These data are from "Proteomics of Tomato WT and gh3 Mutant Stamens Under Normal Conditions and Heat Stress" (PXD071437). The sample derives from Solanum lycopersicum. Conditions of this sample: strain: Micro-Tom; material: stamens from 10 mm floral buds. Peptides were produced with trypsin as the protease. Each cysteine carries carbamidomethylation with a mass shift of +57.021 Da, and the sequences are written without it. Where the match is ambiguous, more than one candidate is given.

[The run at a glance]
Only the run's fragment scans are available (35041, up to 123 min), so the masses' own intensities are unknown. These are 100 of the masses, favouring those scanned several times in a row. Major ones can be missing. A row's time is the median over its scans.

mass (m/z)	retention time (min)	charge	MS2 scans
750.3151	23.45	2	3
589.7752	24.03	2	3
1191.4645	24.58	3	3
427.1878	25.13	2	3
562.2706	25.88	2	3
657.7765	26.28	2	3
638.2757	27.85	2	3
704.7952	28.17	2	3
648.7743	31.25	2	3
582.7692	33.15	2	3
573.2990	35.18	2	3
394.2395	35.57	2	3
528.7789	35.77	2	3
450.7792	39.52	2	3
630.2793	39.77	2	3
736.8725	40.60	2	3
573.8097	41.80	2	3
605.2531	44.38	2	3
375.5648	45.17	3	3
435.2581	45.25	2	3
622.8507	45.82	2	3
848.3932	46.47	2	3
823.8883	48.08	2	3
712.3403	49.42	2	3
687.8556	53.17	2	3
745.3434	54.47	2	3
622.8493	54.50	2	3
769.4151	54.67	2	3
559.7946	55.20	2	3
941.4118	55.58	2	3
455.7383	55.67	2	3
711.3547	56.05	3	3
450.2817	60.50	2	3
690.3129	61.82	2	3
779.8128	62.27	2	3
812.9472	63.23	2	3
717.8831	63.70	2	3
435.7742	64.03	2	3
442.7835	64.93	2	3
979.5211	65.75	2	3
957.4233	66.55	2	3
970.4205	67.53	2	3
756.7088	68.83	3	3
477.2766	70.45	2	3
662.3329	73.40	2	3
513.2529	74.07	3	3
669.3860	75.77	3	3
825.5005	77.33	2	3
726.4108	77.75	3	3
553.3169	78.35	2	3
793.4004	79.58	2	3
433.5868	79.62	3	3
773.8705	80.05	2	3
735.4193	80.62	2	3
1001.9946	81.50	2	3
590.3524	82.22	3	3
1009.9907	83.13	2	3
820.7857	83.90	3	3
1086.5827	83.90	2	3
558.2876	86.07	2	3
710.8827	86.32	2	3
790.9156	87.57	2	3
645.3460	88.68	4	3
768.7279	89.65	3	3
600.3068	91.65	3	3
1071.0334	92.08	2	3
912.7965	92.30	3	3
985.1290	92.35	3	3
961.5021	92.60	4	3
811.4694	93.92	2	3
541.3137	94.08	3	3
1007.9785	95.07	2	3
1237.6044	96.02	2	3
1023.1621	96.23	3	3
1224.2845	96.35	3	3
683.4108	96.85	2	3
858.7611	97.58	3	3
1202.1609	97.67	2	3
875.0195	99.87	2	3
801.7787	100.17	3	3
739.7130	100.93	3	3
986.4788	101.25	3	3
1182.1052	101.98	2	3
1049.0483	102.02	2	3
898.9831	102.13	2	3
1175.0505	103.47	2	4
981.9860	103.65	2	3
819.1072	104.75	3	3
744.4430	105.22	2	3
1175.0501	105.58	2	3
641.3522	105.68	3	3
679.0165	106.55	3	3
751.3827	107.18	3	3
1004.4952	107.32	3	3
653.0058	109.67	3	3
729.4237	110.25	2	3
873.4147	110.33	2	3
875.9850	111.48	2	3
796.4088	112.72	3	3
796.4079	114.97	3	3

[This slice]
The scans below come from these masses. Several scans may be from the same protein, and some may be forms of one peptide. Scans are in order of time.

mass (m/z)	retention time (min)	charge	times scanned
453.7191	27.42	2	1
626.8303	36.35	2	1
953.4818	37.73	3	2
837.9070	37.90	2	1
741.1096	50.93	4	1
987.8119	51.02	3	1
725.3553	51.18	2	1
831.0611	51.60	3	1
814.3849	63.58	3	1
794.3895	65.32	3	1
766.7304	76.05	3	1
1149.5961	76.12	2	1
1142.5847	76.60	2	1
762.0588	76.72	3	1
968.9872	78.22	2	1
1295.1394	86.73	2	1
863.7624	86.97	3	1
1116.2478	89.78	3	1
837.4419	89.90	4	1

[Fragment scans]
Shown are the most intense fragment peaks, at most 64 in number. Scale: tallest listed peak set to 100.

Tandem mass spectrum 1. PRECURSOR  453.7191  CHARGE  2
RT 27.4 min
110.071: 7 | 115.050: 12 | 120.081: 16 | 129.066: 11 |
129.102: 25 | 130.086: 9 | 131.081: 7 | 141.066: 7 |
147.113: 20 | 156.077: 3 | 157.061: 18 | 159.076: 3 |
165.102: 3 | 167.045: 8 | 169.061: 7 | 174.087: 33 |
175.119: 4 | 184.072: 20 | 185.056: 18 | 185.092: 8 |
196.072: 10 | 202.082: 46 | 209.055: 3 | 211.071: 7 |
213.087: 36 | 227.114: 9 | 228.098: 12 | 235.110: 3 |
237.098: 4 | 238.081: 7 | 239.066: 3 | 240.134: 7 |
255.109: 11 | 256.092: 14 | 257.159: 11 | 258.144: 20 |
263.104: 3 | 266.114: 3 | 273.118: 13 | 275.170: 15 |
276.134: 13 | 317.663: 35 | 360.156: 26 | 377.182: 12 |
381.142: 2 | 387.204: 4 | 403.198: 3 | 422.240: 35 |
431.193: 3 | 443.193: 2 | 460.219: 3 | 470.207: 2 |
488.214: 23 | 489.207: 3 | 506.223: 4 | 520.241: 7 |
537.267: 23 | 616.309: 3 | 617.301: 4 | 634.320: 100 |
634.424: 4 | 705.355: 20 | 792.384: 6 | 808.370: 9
Possible sequences:
1. NSAPDFQK - 99%
What each peak is:
immonium F	120.081
y1-H2O	129.102
y1-NH3	130.086
internal SA-CO	131.081
internal SA-H2O	141.066
y1	147.113
internal SA	159.076
a2	174.087
b2-H2O	184.072
b2-NH3	185.056
internal PD-CO	185.092
b2	202.082
internal PD	213.087
internal DF-CO	235.110
b3-H2O	255.109
b3-NH3	256.092
y2-H2O	257.159
y2-NH3	258.144
internal DF	263.104
b3	273.118
y2	275.170
internal FQ	276.134
y5 2+	317.663
internal PDF	360.156
y3	422.240
internal APDF	431.193
internal PDFQ	488.214
y4-NH3	520.241
y4	537.267
y5-H2O	616.309
y5	634.320
y6	705.355
y7	792.384

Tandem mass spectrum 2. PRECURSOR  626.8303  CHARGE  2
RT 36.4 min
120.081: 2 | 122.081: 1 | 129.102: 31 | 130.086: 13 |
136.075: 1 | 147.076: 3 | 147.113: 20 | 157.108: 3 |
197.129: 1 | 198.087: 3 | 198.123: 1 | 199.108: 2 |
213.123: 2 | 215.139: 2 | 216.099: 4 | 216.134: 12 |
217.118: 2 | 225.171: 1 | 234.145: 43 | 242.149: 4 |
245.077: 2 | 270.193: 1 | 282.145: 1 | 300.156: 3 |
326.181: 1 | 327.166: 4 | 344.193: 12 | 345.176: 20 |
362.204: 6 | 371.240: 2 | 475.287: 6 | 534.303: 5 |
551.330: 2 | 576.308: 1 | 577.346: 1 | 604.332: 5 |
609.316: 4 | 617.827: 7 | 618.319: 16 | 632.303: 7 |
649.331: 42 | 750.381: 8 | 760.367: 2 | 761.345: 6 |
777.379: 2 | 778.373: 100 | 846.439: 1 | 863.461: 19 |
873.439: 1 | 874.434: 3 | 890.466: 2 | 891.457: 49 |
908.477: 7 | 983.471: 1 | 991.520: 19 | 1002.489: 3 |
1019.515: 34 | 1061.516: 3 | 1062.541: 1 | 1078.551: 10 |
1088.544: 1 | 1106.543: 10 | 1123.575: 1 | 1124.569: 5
Possible sequences:
1. RLTYDEIQSK - 99%
What each peak is:
y1-H2O	129.102
y1-NH3	130.086
immonium Y	136.075
y1	147.113
internal LT-H2O	197.129
internal QS-H2O	198.087
internal LT	215.139
internal QS	216.099
y2-H2O	216.134
y2-NH3	217.118
y2	234.145
internal IQ	242.149
internal DE	245.077
b2	270.193
y3-H2O	344.193
y3-NH3	345.176
y3	362.204
b3	371.240
y4	475.287
b4	534.303
y5	604.332
precursor-H2O 2+	617.827
precursor-NH3 2+	618.319
b5-NH3	632.303
b5	649.331
a6	750.381
b6-H2O	760.367
b6-NH3	761.345
b6	778.373
a7	863.461
b7-H2O	873.439
b7-NH3	874.434
b7	891.457
y8	983.471
a8	991.520
b8-NH3	1002.489
b8	1019.515
y9-H2O	1078.551
b9-H2O	1088.544
b9	1106.543

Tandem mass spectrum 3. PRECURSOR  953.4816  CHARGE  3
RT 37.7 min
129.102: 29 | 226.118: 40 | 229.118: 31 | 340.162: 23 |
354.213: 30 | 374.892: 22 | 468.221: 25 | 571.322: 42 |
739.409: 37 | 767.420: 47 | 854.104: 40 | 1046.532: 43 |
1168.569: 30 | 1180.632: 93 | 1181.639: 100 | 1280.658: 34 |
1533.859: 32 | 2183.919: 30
Possible sequences:
1. VEAPQNQGPTTSDPQKPTATAPAPNVNK - 60%
What each peak is:
y1-H2O	129.102
internal PQ	226.118
b2	229.118
internal PQN	340.162
internal PQK	354.213
internal PQNQ	468.221
y5	571.322
y7	739.409
y15 2+	767.420
y21 2+	1046.532
y12	1180.632
y12 isotope	1181.639
y15	1533.859

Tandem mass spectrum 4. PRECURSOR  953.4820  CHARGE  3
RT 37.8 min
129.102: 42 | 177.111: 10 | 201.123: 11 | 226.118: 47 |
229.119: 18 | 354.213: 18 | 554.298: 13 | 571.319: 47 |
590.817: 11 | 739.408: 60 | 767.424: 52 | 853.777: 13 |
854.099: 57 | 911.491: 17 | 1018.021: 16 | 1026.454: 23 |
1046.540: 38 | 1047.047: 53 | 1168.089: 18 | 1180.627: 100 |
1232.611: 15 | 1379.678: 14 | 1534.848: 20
Possible sequences:
1. VEAPQNQGPTTSDPQKPTATAPAPNVNK - 90%
What each peak is:
y1-H2O	129.102
a2	201.123
internal PQ	226.118
b2	229.119
internal PQK	354.213
y5-NH3	554.298
y5	571.319
y12 2+	590.817
y7	739.408
y15 2+	767.424
y9	911.491
y20 2+	1018.021
y21 2+	1046.540
y21 2+ isotope	1047.047
y12	1180.627

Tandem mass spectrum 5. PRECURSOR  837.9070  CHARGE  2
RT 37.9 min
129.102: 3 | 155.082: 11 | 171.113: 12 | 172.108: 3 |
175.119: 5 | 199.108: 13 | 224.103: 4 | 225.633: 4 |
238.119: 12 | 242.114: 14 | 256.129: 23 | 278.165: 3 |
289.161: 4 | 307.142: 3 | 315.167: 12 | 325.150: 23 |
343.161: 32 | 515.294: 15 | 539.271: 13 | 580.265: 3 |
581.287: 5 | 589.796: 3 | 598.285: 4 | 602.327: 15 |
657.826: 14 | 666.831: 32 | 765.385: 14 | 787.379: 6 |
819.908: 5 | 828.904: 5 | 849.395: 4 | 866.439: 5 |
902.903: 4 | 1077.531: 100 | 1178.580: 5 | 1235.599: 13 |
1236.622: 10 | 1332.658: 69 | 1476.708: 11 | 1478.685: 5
Possible sequences:
1. TPGSPGTPNTYSPTAAR - 99%
What each peak is:
internal PG	155.082
a2	171.113
y1	175.119
b2	199.108
internal PGS-H2O	224.103
b3-H2O	238.119
internal PGS	242.114
b3	256.129
a4	315.167
b4-H2O	325.150
b4	343.161
y5	515.294
y10 2+	539.271
y11 2+	589.796
b7	598.285
y6	602.327
y13-H2O 2+	657.826
y13 2+	666.831
y7	765.385
y16 2+	787.379
precursor-H2O 2+	828.904
y8	866.439
y10	1077.531
y11	1178.580
y12	1235.599
y13	1332.658
y15	1476.708

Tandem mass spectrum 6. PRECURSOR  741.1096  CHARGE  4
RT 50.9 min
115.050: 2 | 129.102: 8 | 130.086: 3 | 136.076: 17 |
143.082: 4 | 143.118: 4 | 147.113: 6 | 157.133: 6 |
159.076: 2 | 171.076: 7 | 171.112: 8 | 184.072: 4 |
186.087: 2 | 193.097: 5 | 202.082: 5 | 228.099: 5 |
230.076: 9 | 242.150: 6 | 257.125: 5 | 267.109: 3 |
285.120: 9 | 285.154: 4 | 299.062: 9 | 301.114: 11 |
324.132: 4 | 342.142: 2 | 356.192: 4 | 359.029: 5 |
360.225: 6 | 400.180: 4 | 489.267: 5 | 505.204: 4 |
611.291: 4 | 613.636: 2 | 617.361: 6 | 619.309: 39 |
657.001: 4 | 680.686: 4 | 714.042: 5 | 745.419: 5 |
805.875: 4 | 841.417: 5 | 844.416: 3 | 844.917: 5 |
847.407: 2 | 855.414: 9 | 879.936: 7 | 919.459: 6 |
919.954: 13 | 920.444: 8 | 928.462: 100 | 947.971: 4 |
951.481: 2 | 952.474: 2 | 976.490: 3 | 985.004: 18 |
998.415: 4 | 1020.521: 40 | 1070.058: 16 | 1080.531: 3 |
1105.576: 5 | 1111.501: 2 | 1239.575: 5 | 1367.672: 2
Possible sequences:
1. GGSTGYDNAVALPAGGRGDEEELQKENVK - 99%
What each peak is:
b2	115.050
y1-H2O	129.102
y1-NH3	130.086
immonium Y	136.076
internal AV-CO	143.118
y1	147.113
internal TG	159.076
internal AV	171.112
b3-H2O	184.072
internal NA	186.087
b3	202.082
internal DN	230.076
internal LQ	242.150
b4-H2O	285.120
internal NAV	285.154
internal DNA	301.114
b5-H2O	342.142
internal NAVA	356.192
y3	360.225
internal DNAV	400.180
y4	489.267
b6-H2O	505.204
y5	617.361
y17 3+	619.309
y18 3+	657.001
y19 3+	680.686
y6	745.419
y15 2+	844.416
y15 2+ isotope	844.917
y16 2+	879.936
y17-H2O 2+	919.459
y17-NH3 2+	919.954
y17 2+	928.462
y18-NH3 2+	976.490
y18 2+	985.004
y19 2+	1020.521
y20 2+	1070.058
y21 2+	1105.576

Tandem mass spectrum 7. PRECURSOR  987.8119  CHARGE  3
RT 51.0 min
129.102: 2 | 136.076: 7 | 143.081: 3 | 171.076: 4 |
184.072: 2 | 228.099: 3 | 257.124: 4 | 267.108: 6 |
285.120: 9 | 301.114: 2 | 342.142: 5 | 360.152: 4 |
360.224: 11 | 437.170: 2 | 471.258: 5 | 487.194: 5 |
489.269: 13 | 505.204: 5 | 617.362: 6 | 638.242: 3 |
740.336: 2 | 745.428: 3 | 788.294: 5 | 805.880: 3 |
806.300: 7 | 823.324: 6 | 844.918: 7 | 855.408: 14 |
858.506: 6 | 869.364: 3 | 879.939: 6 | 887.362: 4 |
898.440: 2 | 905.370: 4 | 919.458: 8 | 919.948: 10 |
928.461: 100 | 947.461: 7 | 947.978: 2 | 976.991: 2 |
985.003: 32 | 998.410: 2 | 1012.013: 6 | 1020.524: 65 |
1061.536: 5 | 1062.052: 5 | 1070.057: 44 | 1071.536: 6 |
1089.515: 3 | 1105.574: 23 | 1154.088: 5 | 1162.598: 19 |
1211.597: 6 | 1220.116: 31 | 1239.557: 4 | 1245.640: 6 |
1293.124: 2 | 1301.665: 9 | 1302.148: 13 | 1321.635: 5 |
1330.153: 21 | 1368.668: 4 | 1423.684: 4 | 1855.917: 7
Same neutral mass as scan 6, in a different charge state and at about the same time. Shared peaks include that scan's y5, y6, y16 2+, y17 2+, y18 2+, y19 2+, y20 2+ and y21 2+.
Possible sequences:
1. GGSTGYDNAVALPAGGRGDEEELQKENVK - 99%
What each peak is:
y1-H2O	129.102
immonium Y	136.076
b3-H2O	184.072
b4-H2O	285.120
internal DNA	301.114
b5-H2O	342.142
b5	360.152
y3	360.224
internal TGYD	437.170
y4-H2O	471.258
y4	489.269
b6-H2O	505.204
y5	617.362
b7	638.242
y6	745.428
b9-NH3	806.300
b9	823.324
y7	858.506
y16 2+	879.939
b10-NH3	905.370
y17-H2O 2+	919.458
y17-NH3 2+	919.948
y17 2+	928.461
y18 2+	985.003
y19-NH3 2+	1012.013
y19 2+	1020.524
y20-NH3 2+	1061.536
y20 2+	1070.057
y21 2+	1105.574
y22-NH3 2+	1154.088
y22 2+	1162.598
y23-NH3 2+	1211.597
y23 2+	1220.116
y10	1245.640
y24-NH3 2+	1293.124
y25-NH3 2+	1321.635
y25 2+	1330.153
y17	1855.917

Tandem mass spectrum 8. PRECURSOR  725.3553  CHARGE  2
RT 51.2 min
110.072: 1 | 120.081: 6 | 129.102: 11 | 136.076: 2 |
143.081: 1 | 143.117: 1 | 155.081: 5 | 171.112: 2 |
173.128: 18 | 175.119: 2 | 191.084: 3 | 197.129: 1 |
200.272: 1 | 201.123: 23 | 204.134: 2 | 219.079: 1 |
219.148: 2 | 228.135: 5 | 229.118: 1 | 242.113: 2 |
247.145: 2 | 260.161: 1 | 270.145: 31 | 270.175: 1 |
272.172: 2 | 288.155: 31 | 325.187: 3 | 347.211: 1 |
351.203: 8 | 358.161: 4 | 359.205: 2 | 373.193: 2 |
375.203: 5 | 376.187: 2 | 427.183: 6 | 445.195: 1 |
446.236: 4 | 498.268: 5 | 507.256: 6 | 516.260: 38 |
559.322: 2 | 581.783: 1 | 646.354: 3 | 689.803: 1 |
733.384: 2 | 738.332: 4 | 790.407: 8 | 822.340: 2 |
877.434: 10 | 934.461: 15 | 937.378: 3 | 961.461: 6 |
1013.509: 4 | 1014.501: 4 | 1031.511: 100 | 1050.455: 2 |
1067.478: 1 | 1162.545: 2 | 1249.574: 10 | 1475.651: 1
Possible sequences:
1. SLSMPGSGSSLSSPR - 99%
What each peak is:
internal PG	155.081
a2	173.128
y1	175.119
internal SM-CO	191.084
b2	201.123
internal SM	219.079
internal PGS	242.113
a3	260.161
b3-H2O	270.145
y2	272.172
b3	288.155
y3	359.205
y4	446.236
y11-H2O 2+	507.256
y11 2+	516.260
y5	559.322
y12 2+	581.783
y6	646.354
y7	733.384
y8	790.407
y9	877.434
y10	934.461
y11-H2O	1013.509
y11	1031.511
y12	1162.545
y13	1249.574

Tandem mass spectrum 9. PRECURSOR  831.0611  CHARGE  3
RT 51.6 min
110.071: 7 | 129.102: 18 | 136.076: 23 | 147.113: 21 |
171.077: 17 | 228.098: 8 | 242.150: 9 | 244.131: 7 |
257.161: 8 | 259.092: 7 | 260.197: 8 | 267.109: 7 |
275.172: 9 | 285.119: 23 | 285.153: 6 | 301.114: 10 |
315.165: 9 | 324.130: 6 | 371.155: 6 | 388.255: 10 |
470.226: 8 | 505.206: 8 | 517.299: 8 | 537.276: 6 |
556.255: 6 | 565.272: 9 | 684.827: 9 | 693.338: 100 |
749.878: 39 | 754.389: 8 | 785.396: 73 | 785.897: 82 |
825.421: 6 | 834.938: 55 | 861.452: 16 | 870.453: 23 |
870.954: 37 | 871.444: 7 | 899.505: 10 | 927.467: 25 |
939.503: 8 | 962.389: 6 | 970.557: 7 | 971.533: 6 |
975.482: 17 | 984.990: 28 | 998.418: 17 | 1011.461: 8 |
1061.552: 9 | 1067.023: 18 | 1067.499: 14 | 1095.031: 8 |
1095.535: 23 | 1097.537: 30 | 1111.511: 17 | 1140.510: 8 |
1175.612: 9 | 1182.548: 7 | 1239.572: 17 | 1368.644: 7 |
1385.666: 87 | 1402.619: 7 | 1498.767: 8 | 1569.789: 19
Compared with scan 6, this peptide measures about 470.25 Da lighter. Shared peaks include that scan's y1. Moved by the same mass, divided by the ion's charge: that scan's y6 to 275.172 (y2 here), y17 2+ to 693.338 (y13 2+ here), y18 2+ to 749.878 (y14 2+ here), y19 2+ to 785.396 (y15 2+ here), y20 2+ to 834.938 (y16 2+ here).
Possible sequences:
1. GGSTGYDNAVALPAGGRGDEEELQK - 99%
What each peak is:
y1-H2O	129.102
immonium Y	136.076
y1	147.113
internal LQ	242.150
y2-H2O	257.161
internal EE	259.092
y2	275.172
b4-H2O	285.119
internal DNA	301.114
y5-NH3 2+	315.165
y3	388.255
b6-H2O	505.206
y4	517.299
y13-NH3 2+	684.827
y13 2+	693.338
y14 2+	749.878
y15 2+	785.396
y15 2+ isotope	785.897
y16 2+	834.938
y17-H2O 2+	861.452
y17 2+	870.453
y17 2+ isotope	870.954
y18 2+	927.467
y19 2+	984.990
y21 2+	1095.031
y13-NH3	1368.644
y13	1385.666
y14	1498.767
y15	1569.789

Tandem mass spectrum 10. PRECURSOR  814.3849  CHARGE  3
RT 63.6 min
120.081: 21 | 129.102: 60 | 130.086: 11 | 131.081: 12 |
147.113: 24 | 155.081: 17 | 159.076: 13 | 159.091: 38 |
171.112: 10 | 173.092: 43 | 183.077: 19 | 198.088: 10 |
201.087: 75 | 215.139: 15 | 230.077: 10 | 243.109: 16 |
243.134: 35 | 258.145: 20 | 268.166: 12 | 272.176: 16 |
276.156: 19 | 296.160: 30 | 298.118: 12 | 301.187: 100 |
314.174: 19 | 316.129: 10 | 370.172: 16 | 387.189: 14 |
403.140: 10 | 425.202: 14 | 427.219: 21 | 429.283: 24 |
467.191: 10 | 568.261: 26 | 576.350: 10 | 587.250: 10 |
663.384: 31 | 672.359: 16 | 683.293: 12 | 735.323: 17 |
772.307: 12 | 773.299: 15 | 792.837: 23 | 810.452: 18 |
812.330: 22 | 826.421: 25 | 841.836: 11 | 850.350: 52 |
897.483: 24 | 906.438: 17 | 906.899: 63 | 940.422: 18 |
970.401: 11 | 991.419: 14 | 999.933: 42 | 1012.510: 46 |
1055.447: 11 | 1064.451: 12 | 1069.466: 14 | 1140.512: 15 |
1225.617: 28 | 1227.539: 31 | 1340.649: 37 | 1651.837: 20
Possible sequences:
1. GTGTANQCPTIDGGVDSFSFKPGK - 99%
What each peak is:
immonium F	120.081
y1-H2O	129.102
y1-NH3	130.086
a2	131.081
y1	147.113
b2	159.076
b3-H2O	198.088
internal DGG	230.077
y3	301.187
b5-H2O	370.172
internal TIDG	387.189
internal NQC	403.140
internal PTID	427.219
y4	429.283
y5	576.350
y6	663.384
b8-H2O	772.307
y7	810.452
y16 2+	826.421
y8	897.483
y17 2+	906.438
b10-H2O	970.401
y9	1012.510
y12	1225.617
y13	1340.649
y16	1651.837
Likely co-fragmented peptide: EALEWLDDNQSAEKEDYEEK, 3+, precursor 814.36. Ions: b2 201.087, y2 276.156, b3 314.174, y4 568.261, y5 683.293, y6 812.330, y7 940.422, y8 1069.466, y9 1140.512, y10 1227.539

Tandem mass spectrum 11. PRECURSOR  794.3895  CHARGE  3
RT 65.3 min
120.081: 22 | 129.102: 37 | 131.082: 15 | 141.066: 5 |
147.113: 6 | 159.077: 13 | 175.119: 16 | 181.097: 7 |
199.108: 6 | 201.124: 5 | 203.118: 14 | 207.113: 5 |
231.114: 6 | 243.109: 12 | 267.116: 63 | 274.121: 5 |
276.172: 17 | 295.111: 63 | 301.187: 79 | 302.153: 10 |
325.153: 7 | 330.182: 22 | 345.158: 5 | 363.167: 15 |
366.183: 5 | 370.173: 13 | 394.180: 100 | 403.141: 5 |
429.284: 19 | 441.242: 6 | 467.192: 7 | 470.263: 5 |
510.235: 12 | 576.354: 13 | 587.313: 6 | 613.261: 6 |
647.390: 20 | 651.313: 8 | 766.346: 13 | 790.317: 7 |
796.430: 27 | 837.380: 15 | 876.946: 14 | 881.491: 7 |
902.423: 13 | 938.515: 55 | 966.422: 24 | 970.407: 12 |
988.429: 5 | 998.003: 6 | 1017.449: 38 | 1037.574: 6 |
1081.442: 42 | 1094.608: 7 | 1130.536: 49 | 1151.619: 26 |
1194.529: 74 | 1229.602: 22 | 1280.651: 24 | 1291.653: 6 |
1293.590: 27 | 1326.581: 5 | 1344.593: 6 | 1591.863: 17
Possible sequences:
1. GTGTANQCPTIEGGVGSFAFKPGK - 99%
What each peak is:
immonium F	120.081
y1-H2O	129.102
a2	131.082
b2-H2O	141.066
y1	147.113
b2	159.077
y3	301.187
internal GSFA	363.167
internal FAF	366.183
b5-H2O	370.173
internal NQC	403.141
y4	429.284
y8 2+	441.242
y5	576.354
b7-NH3	613.261
y6	647.390
b8	790.317
y16 2+	796.430
y8	881.491
y9	938.515
b10-H2O	970.407
b10	988.429
y10	1037.574
y11	1094.608
y12	1151.619
y13	1280.651
b14-H2O	1326.581
b14	1344.593
y16	1591.863
Likely co-fragmented peptide: M[Oxidation]FVLDEADEM[Oxidation]LSR, 2+, precursor 794.35. Ions: y1 175.119, b2 295.111, b3 394.180, y5 651.313, y6 766.346, y7 837.380, y8 966.422, y10 1194.529

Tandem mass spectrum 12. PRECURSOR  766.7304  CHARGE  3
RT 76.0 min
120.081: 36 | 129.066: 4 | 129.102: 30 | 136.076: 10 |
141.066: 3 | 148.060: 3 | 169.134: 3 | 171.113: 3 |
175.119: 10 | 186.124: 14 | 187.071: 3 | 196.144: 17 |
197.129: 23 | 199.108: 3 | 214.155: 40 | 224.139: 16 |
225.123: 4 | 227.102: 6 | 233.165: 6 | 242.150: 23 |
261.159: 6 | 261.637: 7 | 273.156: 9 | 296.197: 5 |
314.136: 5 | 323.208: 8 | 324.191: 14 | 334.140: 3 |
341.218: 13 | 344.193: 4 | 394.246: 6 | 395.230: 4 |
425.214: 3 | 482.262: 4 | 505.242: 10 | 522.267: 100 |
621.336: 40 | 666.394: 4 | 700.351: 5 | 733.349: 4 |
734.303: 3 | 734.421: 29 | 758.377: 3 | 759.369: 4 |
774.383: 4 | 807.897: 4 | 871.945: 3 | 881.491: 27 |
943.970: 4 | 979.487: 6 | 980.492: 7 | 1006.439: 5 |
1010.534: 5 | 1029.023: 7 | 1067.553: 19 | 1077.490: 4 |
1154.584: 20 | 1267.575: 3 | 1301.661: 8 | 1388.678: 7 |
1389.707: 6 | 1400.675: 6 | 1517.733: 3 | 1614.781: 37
Possible sequences:
1. QLVASGKPESFSGEFLVPSYR - 99%
What each peak is:
immonium F	120.081
immonium Y	136.076
internal VP-CO	169.134
internal VA	171.113
y1	175.119
internal GK	186.124
internal GE	187.071
internal VP	197.129
internal PE-CO	199.108
a2	214.155
b2-H2O	224.139
b2-NH3	225.123
internal PE	227.102
internal FL-CO	233.165
b2	242.150
internal FL	261.159
y4 2+	261.637
internal SGK	273.156
internal PES	314.136
b3-H2O	323.208
b3-NH3	324.191
internal GEF	334.140
b3	341.218
internal ASGK	344.193
b4-H2O	394.246
b4-NH3	395.230
y3	425.214
b5-NH3	482.262
y4-NH3	505.242
y4	522.267
y5	621.336
b7-H2O	666.394
b14-H2O 2+	700.351
y6	734.421
y13 2+	759.369
y14 2+	807.897
y15 2+	871.945
y7	881.491
y17 2+	943.970
y18 2+	979.487
y8	1010.534
y19 2+	1029.023
y9	1067.553
y10	1154.584
y11	1301.661
y12	1388.678
b14-NH3	1400.675
y13	1517.733
y14	1614.781

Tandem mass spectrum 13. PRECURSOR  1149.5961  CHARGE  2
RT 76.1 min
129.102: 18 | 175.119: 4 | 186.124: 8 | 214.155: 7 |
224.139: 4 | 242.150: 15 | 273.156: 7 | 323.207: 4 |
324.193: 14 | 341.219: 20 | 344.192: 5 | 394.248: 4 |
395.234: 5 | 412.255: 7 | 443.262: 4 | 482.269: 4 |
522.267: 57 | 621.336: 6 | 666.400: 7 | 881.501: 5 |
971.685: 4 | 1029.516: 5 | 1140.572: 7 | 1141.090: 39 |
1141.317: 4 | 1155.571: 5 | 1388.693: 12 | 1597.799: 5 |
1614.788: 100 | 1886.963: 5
Same neutral mass as scan 12, at another charge and at about the same time. Shared peaks include scan 12's b2, b3, y1, y4, y5, y7, y12 and y14.
Possible sequences:
1. QLVASGKPESFSGEFLVPSYR - 90%
What each peak is:
y1	175.119
internal GK	186.124
a2	214.155
b2-H2O	224.139
b2	242.150
internal SGK	273.156
b3-H2O	323.207
b3-NH3	324.193
b3	341.219
internal ASGK	344.192
b4-H2O	394.248
b4-NH3	395.234
b4	412.255
b5-NH3	482.269
y4	522.267
y5	621.336
b7-H2O	666.400
y7	881.501
precursor-H2O 2+	1140.572
precursor-NH3 2+	1141.090
y12	1388.693
y14	1614.788
y17	1886.963

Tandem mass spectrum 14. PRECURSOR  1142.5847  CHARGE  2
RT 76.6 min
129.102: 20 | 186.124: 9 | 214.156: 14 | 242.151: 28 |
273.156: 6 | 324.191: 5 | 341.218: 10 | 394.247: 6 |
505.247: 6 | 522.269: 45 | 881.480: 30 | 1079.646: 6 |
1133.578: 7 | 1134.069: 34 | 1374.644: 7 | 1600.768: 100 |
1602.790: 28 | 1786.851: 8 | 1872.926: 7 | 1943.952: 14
Possible sequences:
1. QLVASGKPESFSGDFLVPSYR - 90%
What each peak is:
internal GK	186.124
a2	214.156
b2	242.151
internal SGK	273.156
b3-NH3	324.191
b3	341.218
b4-H2O	394.247
y4-NH3	505.247
y4	522.269
y7	881.480
precursor-H2O 2+	1133.578
precursor-NH3 2+	1134.069
y14	1600.768
y17	1872.926
y18	1943.952

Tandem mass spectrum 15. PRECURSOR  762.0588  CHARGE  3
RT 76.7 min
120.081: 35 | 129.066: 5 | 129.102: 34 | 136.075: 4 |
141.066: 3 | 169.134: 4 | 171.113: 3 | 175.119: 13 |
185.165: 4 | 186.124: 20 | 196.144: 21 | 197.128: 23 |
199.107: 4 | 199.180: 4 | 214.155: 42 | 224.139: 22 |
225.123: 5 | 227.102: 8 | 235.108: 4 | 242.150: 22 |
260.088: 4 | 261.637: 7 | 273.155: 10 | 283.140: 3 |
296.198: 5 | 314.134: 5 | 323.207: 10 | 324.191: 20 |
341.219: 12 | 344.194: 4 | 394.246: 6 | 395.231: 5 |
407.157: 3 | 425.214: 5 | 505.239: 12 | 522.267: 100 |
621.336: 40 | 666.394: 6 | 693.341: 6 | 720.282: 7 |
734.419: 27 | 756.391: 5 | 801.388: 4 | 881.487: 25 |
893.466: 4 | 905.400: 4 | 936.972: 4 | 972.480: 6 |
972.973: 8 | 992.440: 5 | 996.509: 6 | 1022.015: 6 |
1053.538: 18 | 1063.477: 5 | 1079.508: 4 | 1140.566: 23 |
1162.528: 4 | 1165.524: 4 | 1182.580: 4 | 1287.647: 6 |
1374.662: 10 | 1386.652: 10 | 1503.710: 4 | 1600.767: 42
Same neutral mass as scan 14, in a different charge state and at about the same time. Recurring here: that scan's b2, b3, y4, y7 and y14.
Possible sequences:
1. QLVASGKPESFSGDFLVPSYR - 99%
What each peak is:
immonium F	120.081
immonium Y	136.075
internal VP-CO	169.134
internal VA	171.113
y1	175.119
internal GK	186.124
internal VP	197.128
internal PE-CO	199.107
a2	214.155
b2-H2O	224.139
b2-NH3	225.123
internal PE	227.102
internal SF	235.108
b2	242.150
internal SGD	260.088
y4 2+	261.637
internal SGK	273.155
internal PES	314.134
b3-H2O	323.207
b3-NH3	324.191
b3	341.219
internal ASGK	344.194
b4-H2O	394.246
b4-NH3	395.231
internal FSGD	407.157
y3	425.214
y4-NH3	505.239
y4	522.267
y5	621.336
b7-H2O	666.394
b14-H2O 2+	693.341
y6	734.419
precursor-NH3 3+	756.391
y7	881.487
b9-NH3	893.466
y18 2+	972.480
y8	996.509
y19 2+	1022.015
y9	1053.538
y10	1140.566
y11	1287.647
y12	1374.662
b14-NH3	1386.652
y13	1503.710
y14	1600.767

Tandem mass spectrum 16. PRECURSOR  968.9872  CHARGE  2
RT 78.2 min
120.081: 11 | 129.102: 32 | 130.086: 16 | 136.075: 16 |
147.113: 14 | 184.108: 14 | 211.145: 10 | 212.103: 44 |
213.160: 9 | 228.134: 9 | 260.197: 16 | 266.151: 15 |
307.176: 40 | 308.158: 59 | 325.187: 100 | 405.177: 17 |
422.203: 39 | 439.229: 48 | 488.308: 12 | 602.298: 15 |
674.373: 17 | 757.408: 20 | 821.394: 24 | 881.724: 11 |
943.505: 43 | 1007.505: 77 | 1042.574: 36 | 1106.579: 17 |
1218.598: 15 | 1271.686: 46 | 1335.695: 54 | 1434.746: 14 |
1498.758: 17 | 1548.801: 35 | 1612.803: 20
Possible sequences: no peptide assigned

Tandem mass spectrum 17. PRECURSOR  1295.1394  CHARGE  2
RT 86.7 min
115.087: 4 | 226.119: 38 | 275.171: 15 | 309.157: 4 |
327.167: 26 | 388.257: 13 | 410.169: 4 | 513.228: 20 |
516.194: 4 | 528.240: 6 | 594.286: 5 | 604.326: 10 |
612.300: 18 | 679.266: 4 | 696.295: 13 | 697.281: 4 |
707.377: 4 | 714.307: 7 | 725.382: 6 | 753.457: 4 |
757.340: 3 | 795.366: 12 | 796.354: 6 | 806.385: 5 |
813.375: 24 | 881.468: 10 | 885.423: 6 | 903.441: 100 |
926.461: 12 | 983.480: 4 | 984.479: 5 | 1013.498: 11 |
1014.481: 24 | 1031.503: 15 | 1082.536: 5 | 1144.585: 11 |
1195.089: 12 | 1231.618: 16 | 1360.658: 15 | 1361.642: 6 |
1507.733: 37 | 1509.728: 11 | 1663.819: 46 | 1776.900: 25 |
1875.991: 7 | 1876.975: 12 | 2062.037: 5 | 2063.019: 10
Possible sequences:
1. SNPQTGEVIGVFESIQPSDTDLGAK - 99%
What each peak is:
internal PQ	226.119
y3	275.171
internal PQT-H2O	309.157
internal PQT	327.167
y4	388.257
b4-NH3	410.169
internal PQTGE	513.228
internal PSDTD	516.194
b5	528.240
y6	604.326
internal PQTGEV	612.300
b7-H2O	696.295
b7-NH3	697.281
b7	714.307
b8-H2O	795.366
b8-NH3	796.354
y8	806.385
b8	813.375
y9-H2O	885.423
y9	903.441
b9	926.461
b10	983.480
b10 isotope	984.479
y10-H2O	1013.498
y10-NH3	1014.481
y10	1031.503
b11	1082.536
y11	1144.585
y12	1231.618
y13	1360.658
y14	1507.733
y16	1663.819
y17	1776.900
y18	1875.991
y20	2062.037

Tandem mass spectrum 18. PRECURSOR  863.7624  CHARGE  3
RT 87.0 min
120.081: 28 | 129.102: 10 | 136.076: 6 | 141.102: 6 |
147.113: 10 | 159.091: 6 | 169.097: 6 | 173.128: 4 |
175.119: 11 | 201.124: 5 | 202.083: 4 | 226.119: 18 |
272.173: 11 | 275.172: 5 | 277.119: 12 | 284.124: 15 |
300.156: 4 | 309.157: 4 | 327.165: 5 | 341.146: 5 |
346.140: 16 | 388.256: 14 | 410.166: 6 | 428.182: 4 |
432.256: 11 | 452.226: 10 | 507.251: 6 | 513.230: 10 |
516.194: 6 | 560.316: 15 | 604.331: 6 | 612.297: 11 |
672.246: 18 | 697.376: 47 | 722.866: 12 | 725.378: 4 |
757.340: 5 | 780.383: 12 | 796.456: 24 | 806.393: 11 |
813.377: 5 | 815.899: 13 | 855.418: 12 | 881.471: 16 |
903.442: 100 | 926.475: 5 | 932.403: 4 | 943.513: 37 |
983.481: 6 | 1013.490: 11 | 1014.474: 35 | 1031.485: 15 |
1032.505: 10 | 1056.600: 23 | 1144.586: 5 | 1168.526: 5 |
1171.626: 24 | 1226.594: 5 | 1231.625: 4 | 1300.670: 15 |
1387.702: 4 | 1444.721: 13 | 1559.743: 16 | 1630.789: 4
The same neutral mass as scan 17, in a different charge state and at about the same time. The peaks in common include that scan's b10, y3, y4, y6, y8, y9, y11 and y12.
Possible sequences:
1. SNPQTGEVIGVFESIQPSDTDLGAK - 99%
What each peak is:
immonium F	120.081
y1-H2O	129.102
y1	147.113
y2-NH3	201.124
b2	202.083
y3	275.172
internal PQT-H2O	309.157
internal PQT	327.165
y4	388.256
b4-NH3	410.166
y9 2+	452.226
y10-H2O 2+	507.251
internal PQTGE	513.230
internal PSDTD	516.194
y6	604.331
internal PQTGEV	612.297
y8	806.393
b8	813.377
y9	903.442
b10	983.481
y10-H2O	1013.490
y10-NH3	1014.474
y11	1144.586
y12	1231.625

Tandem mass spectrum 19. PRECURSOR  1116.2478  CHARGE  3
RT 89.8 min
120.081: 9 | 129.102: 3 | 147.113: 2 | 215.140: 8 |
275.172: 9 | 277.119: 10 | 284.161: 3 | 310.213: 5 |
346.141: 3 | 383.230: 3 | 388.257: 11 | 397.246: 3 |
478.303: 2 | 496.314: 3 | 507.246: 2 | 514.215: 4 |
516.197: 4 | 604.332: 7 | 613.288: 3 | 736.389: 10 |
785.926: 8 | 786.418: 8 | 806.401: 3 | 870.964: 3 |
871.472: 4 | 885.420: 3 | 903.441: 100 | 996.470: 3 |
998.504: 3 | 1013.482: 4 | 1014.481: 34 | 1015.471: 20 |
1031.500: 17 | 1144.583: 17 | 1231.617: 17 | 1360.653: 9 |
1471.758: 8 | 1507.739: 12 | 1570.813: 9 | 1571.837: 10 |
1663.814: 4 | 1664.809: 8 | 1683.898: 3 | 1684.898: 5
Possible sequences:
1. ITLSVTQSKPETGEVIGVFESIQPSDTDLGAK - 99%
What each peak is:
immonium F	120.081
y1-H2O	129.102
y1	147.113
b2	215.140
y3	275.172
internal FE	277.119
b3-H2O	310.213
y4	388.257
b4-H2O	397.246
b5-H2O	496.314
y10-H2O 2+	507.246
internal PETGE	514.215
y6	604.332
b14 2+	736.389
b15 2+	785.926
y8	806.401
b17 2+	870.964
b17 2+ isotope	871.472
y9-H2O	885.420
y9	903.441
y10-H2O	1013.482
y10-NH3	1014.481
y10	1031.500
y11	1144.583
y12	1231.617
y13	1360.653
b14	1471.758
y14	1507.739
b15	1570.813
y16	1663.814
y16 isotope	1664.809
b16	1683.898
b16 isotope	1684.898

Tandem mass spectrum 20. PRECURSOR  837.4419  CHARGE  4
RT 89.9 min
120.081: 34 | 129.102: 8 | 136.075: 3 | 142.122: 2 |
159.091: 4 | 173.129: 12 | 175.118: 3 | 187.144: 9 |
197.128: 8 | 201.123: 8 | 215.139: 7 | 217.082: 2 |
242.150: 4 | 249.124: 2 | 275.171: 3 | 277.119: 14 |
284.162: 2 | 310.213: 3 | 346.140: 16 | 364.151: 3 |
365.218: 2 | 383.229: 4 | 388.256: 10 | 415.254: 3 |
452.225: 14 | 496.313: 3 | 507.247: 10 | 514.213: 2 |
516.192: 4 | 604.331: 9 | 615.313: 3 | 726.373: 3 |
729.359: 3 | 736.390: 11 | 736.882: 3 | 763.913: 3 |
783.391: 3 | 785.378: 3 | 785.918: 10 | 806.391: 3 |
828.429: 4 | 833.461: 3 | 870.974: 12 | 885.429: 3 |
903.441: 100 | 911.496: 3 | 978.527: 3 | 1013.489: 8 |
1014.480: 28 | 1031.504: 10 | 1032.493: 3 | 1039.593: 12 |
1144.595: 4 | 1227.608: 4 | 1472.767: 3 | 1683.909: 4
The same neutral mass as scan 19, at another charge and at about the same time. The peaks in common include that scan's b17 2+, y3, y4, y6, y8, y9, y10 and y11.
Possible sequences:
1. ITLSVTQSKPETGEVIGVFESIQPSDTDLGAK - 90%
What each peak is:
immonium F	120.081
y1-H2O	129.102
a2	187.144
b2-H2O	197.128
y2-NH3	201.123
b2	215.139
internal ES	217.082
internal IQ	242.150
internal FE-CO	249.124
y3	275.171
internal FE	277.119
b3-H2O	310.213
internal FES-H2O	346.140
internal FES	364.151
y4	388.256
b4	415.254
y9 2+	452.225
b5-H2O	496.313
y10-H2O 2+	507.247
internal PETGE	514.213
internal PSDTD	516.192
y6	604.331
b14 2+	736.390
b15 2+	785.918
y8	806.391
b16-H2O 2+	833.461
b17 2+	870.974
y9-H2O	885.429
y9	903.441
b18-H2O 2+	911.496
y10-H2O	1013.489
y10-NH3	1014.480
y10	1031.504
y11	1144.595
b16	1683.909

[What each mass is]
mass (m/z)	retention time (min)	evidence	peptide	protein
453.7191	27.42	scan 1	NSAPDFQK	PSBO
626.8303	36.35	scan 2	RLTYDEIQSK	PSBO
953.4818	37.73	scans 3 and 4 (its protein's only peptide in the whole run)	VEAPQNQGPTTSDPQKPTATAPAPNVNK	SP1L (A0A3Q7FQQ5) (rests on one peptide)
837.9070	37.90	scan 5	TPGSPGTPNTYSPTAAR	Auxin-repressed protein (A0A3Q7FD65)
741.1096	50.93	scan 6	GGSTGYDNAVALPAGGRGDEEELQKENVK	PSBO
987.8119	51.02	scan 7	GGSTGYDNAVALPAGGRGDEEELQKENVK	PSBO
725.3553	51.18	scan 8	SLSMPGSGSSLSSPR	Auxin-repressed protein (A0A3Q7FD65)
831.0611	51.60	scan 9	GGSTGYDNAVALPAGGRGDEEELQK	PSBO
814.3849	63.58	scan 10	GTGTANQCPTIDGGVDSFSFKPGK	a variant or close relative of PSBO
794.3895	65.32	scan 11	GTGTANQCPTIEGGVGSFAFKPGK	PSBO
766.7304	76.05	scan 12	QLVASGKPESFSGEFLVPSYR	PSBO
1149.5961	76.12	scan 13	QLVASGKPESFSGEFLVPSYR	PSBO
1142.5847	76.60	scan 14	QLVASGKPESFSGDFLVPSYR	a variant or close relative of PSBO
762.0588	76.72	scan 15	QLVASGKPESFSGDFLVPSYR	a variant or close relative of PSBO
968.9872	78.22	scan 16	no label	-
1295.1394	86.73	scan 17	SNPQTGEVIGVFESIQPSDTDLGAK	a variant or close relative of PSBO
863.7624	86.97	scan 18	SNPQTGEVIGVFESIQPSDTDLGAK	a variant or close relative of PSBO
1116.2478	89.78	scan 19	ITLSVTQSKPETGEVIGVFESIQPSDTDLGAK	PSBO
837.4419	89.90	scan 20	ITLSVTQSKPETGEVIGVFESIQPSDTDLGAK	PSBO

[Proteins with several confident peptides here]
- Scans 1, 2, 6, 7, 9, 10, 11, 12, 13, 14, 15, 17, 18, 19 and 20: 10 peptides of Oxygen-evolving enhancer protein 1, chloroplastic (PSBO, P23322) or of its close relatives.
- Scans 5 and 8: 2 peptides of Auxin-repressed protein (LOC101257929, A0A3Q7FD65). These scans cover residues 49-80 of its 130 residues.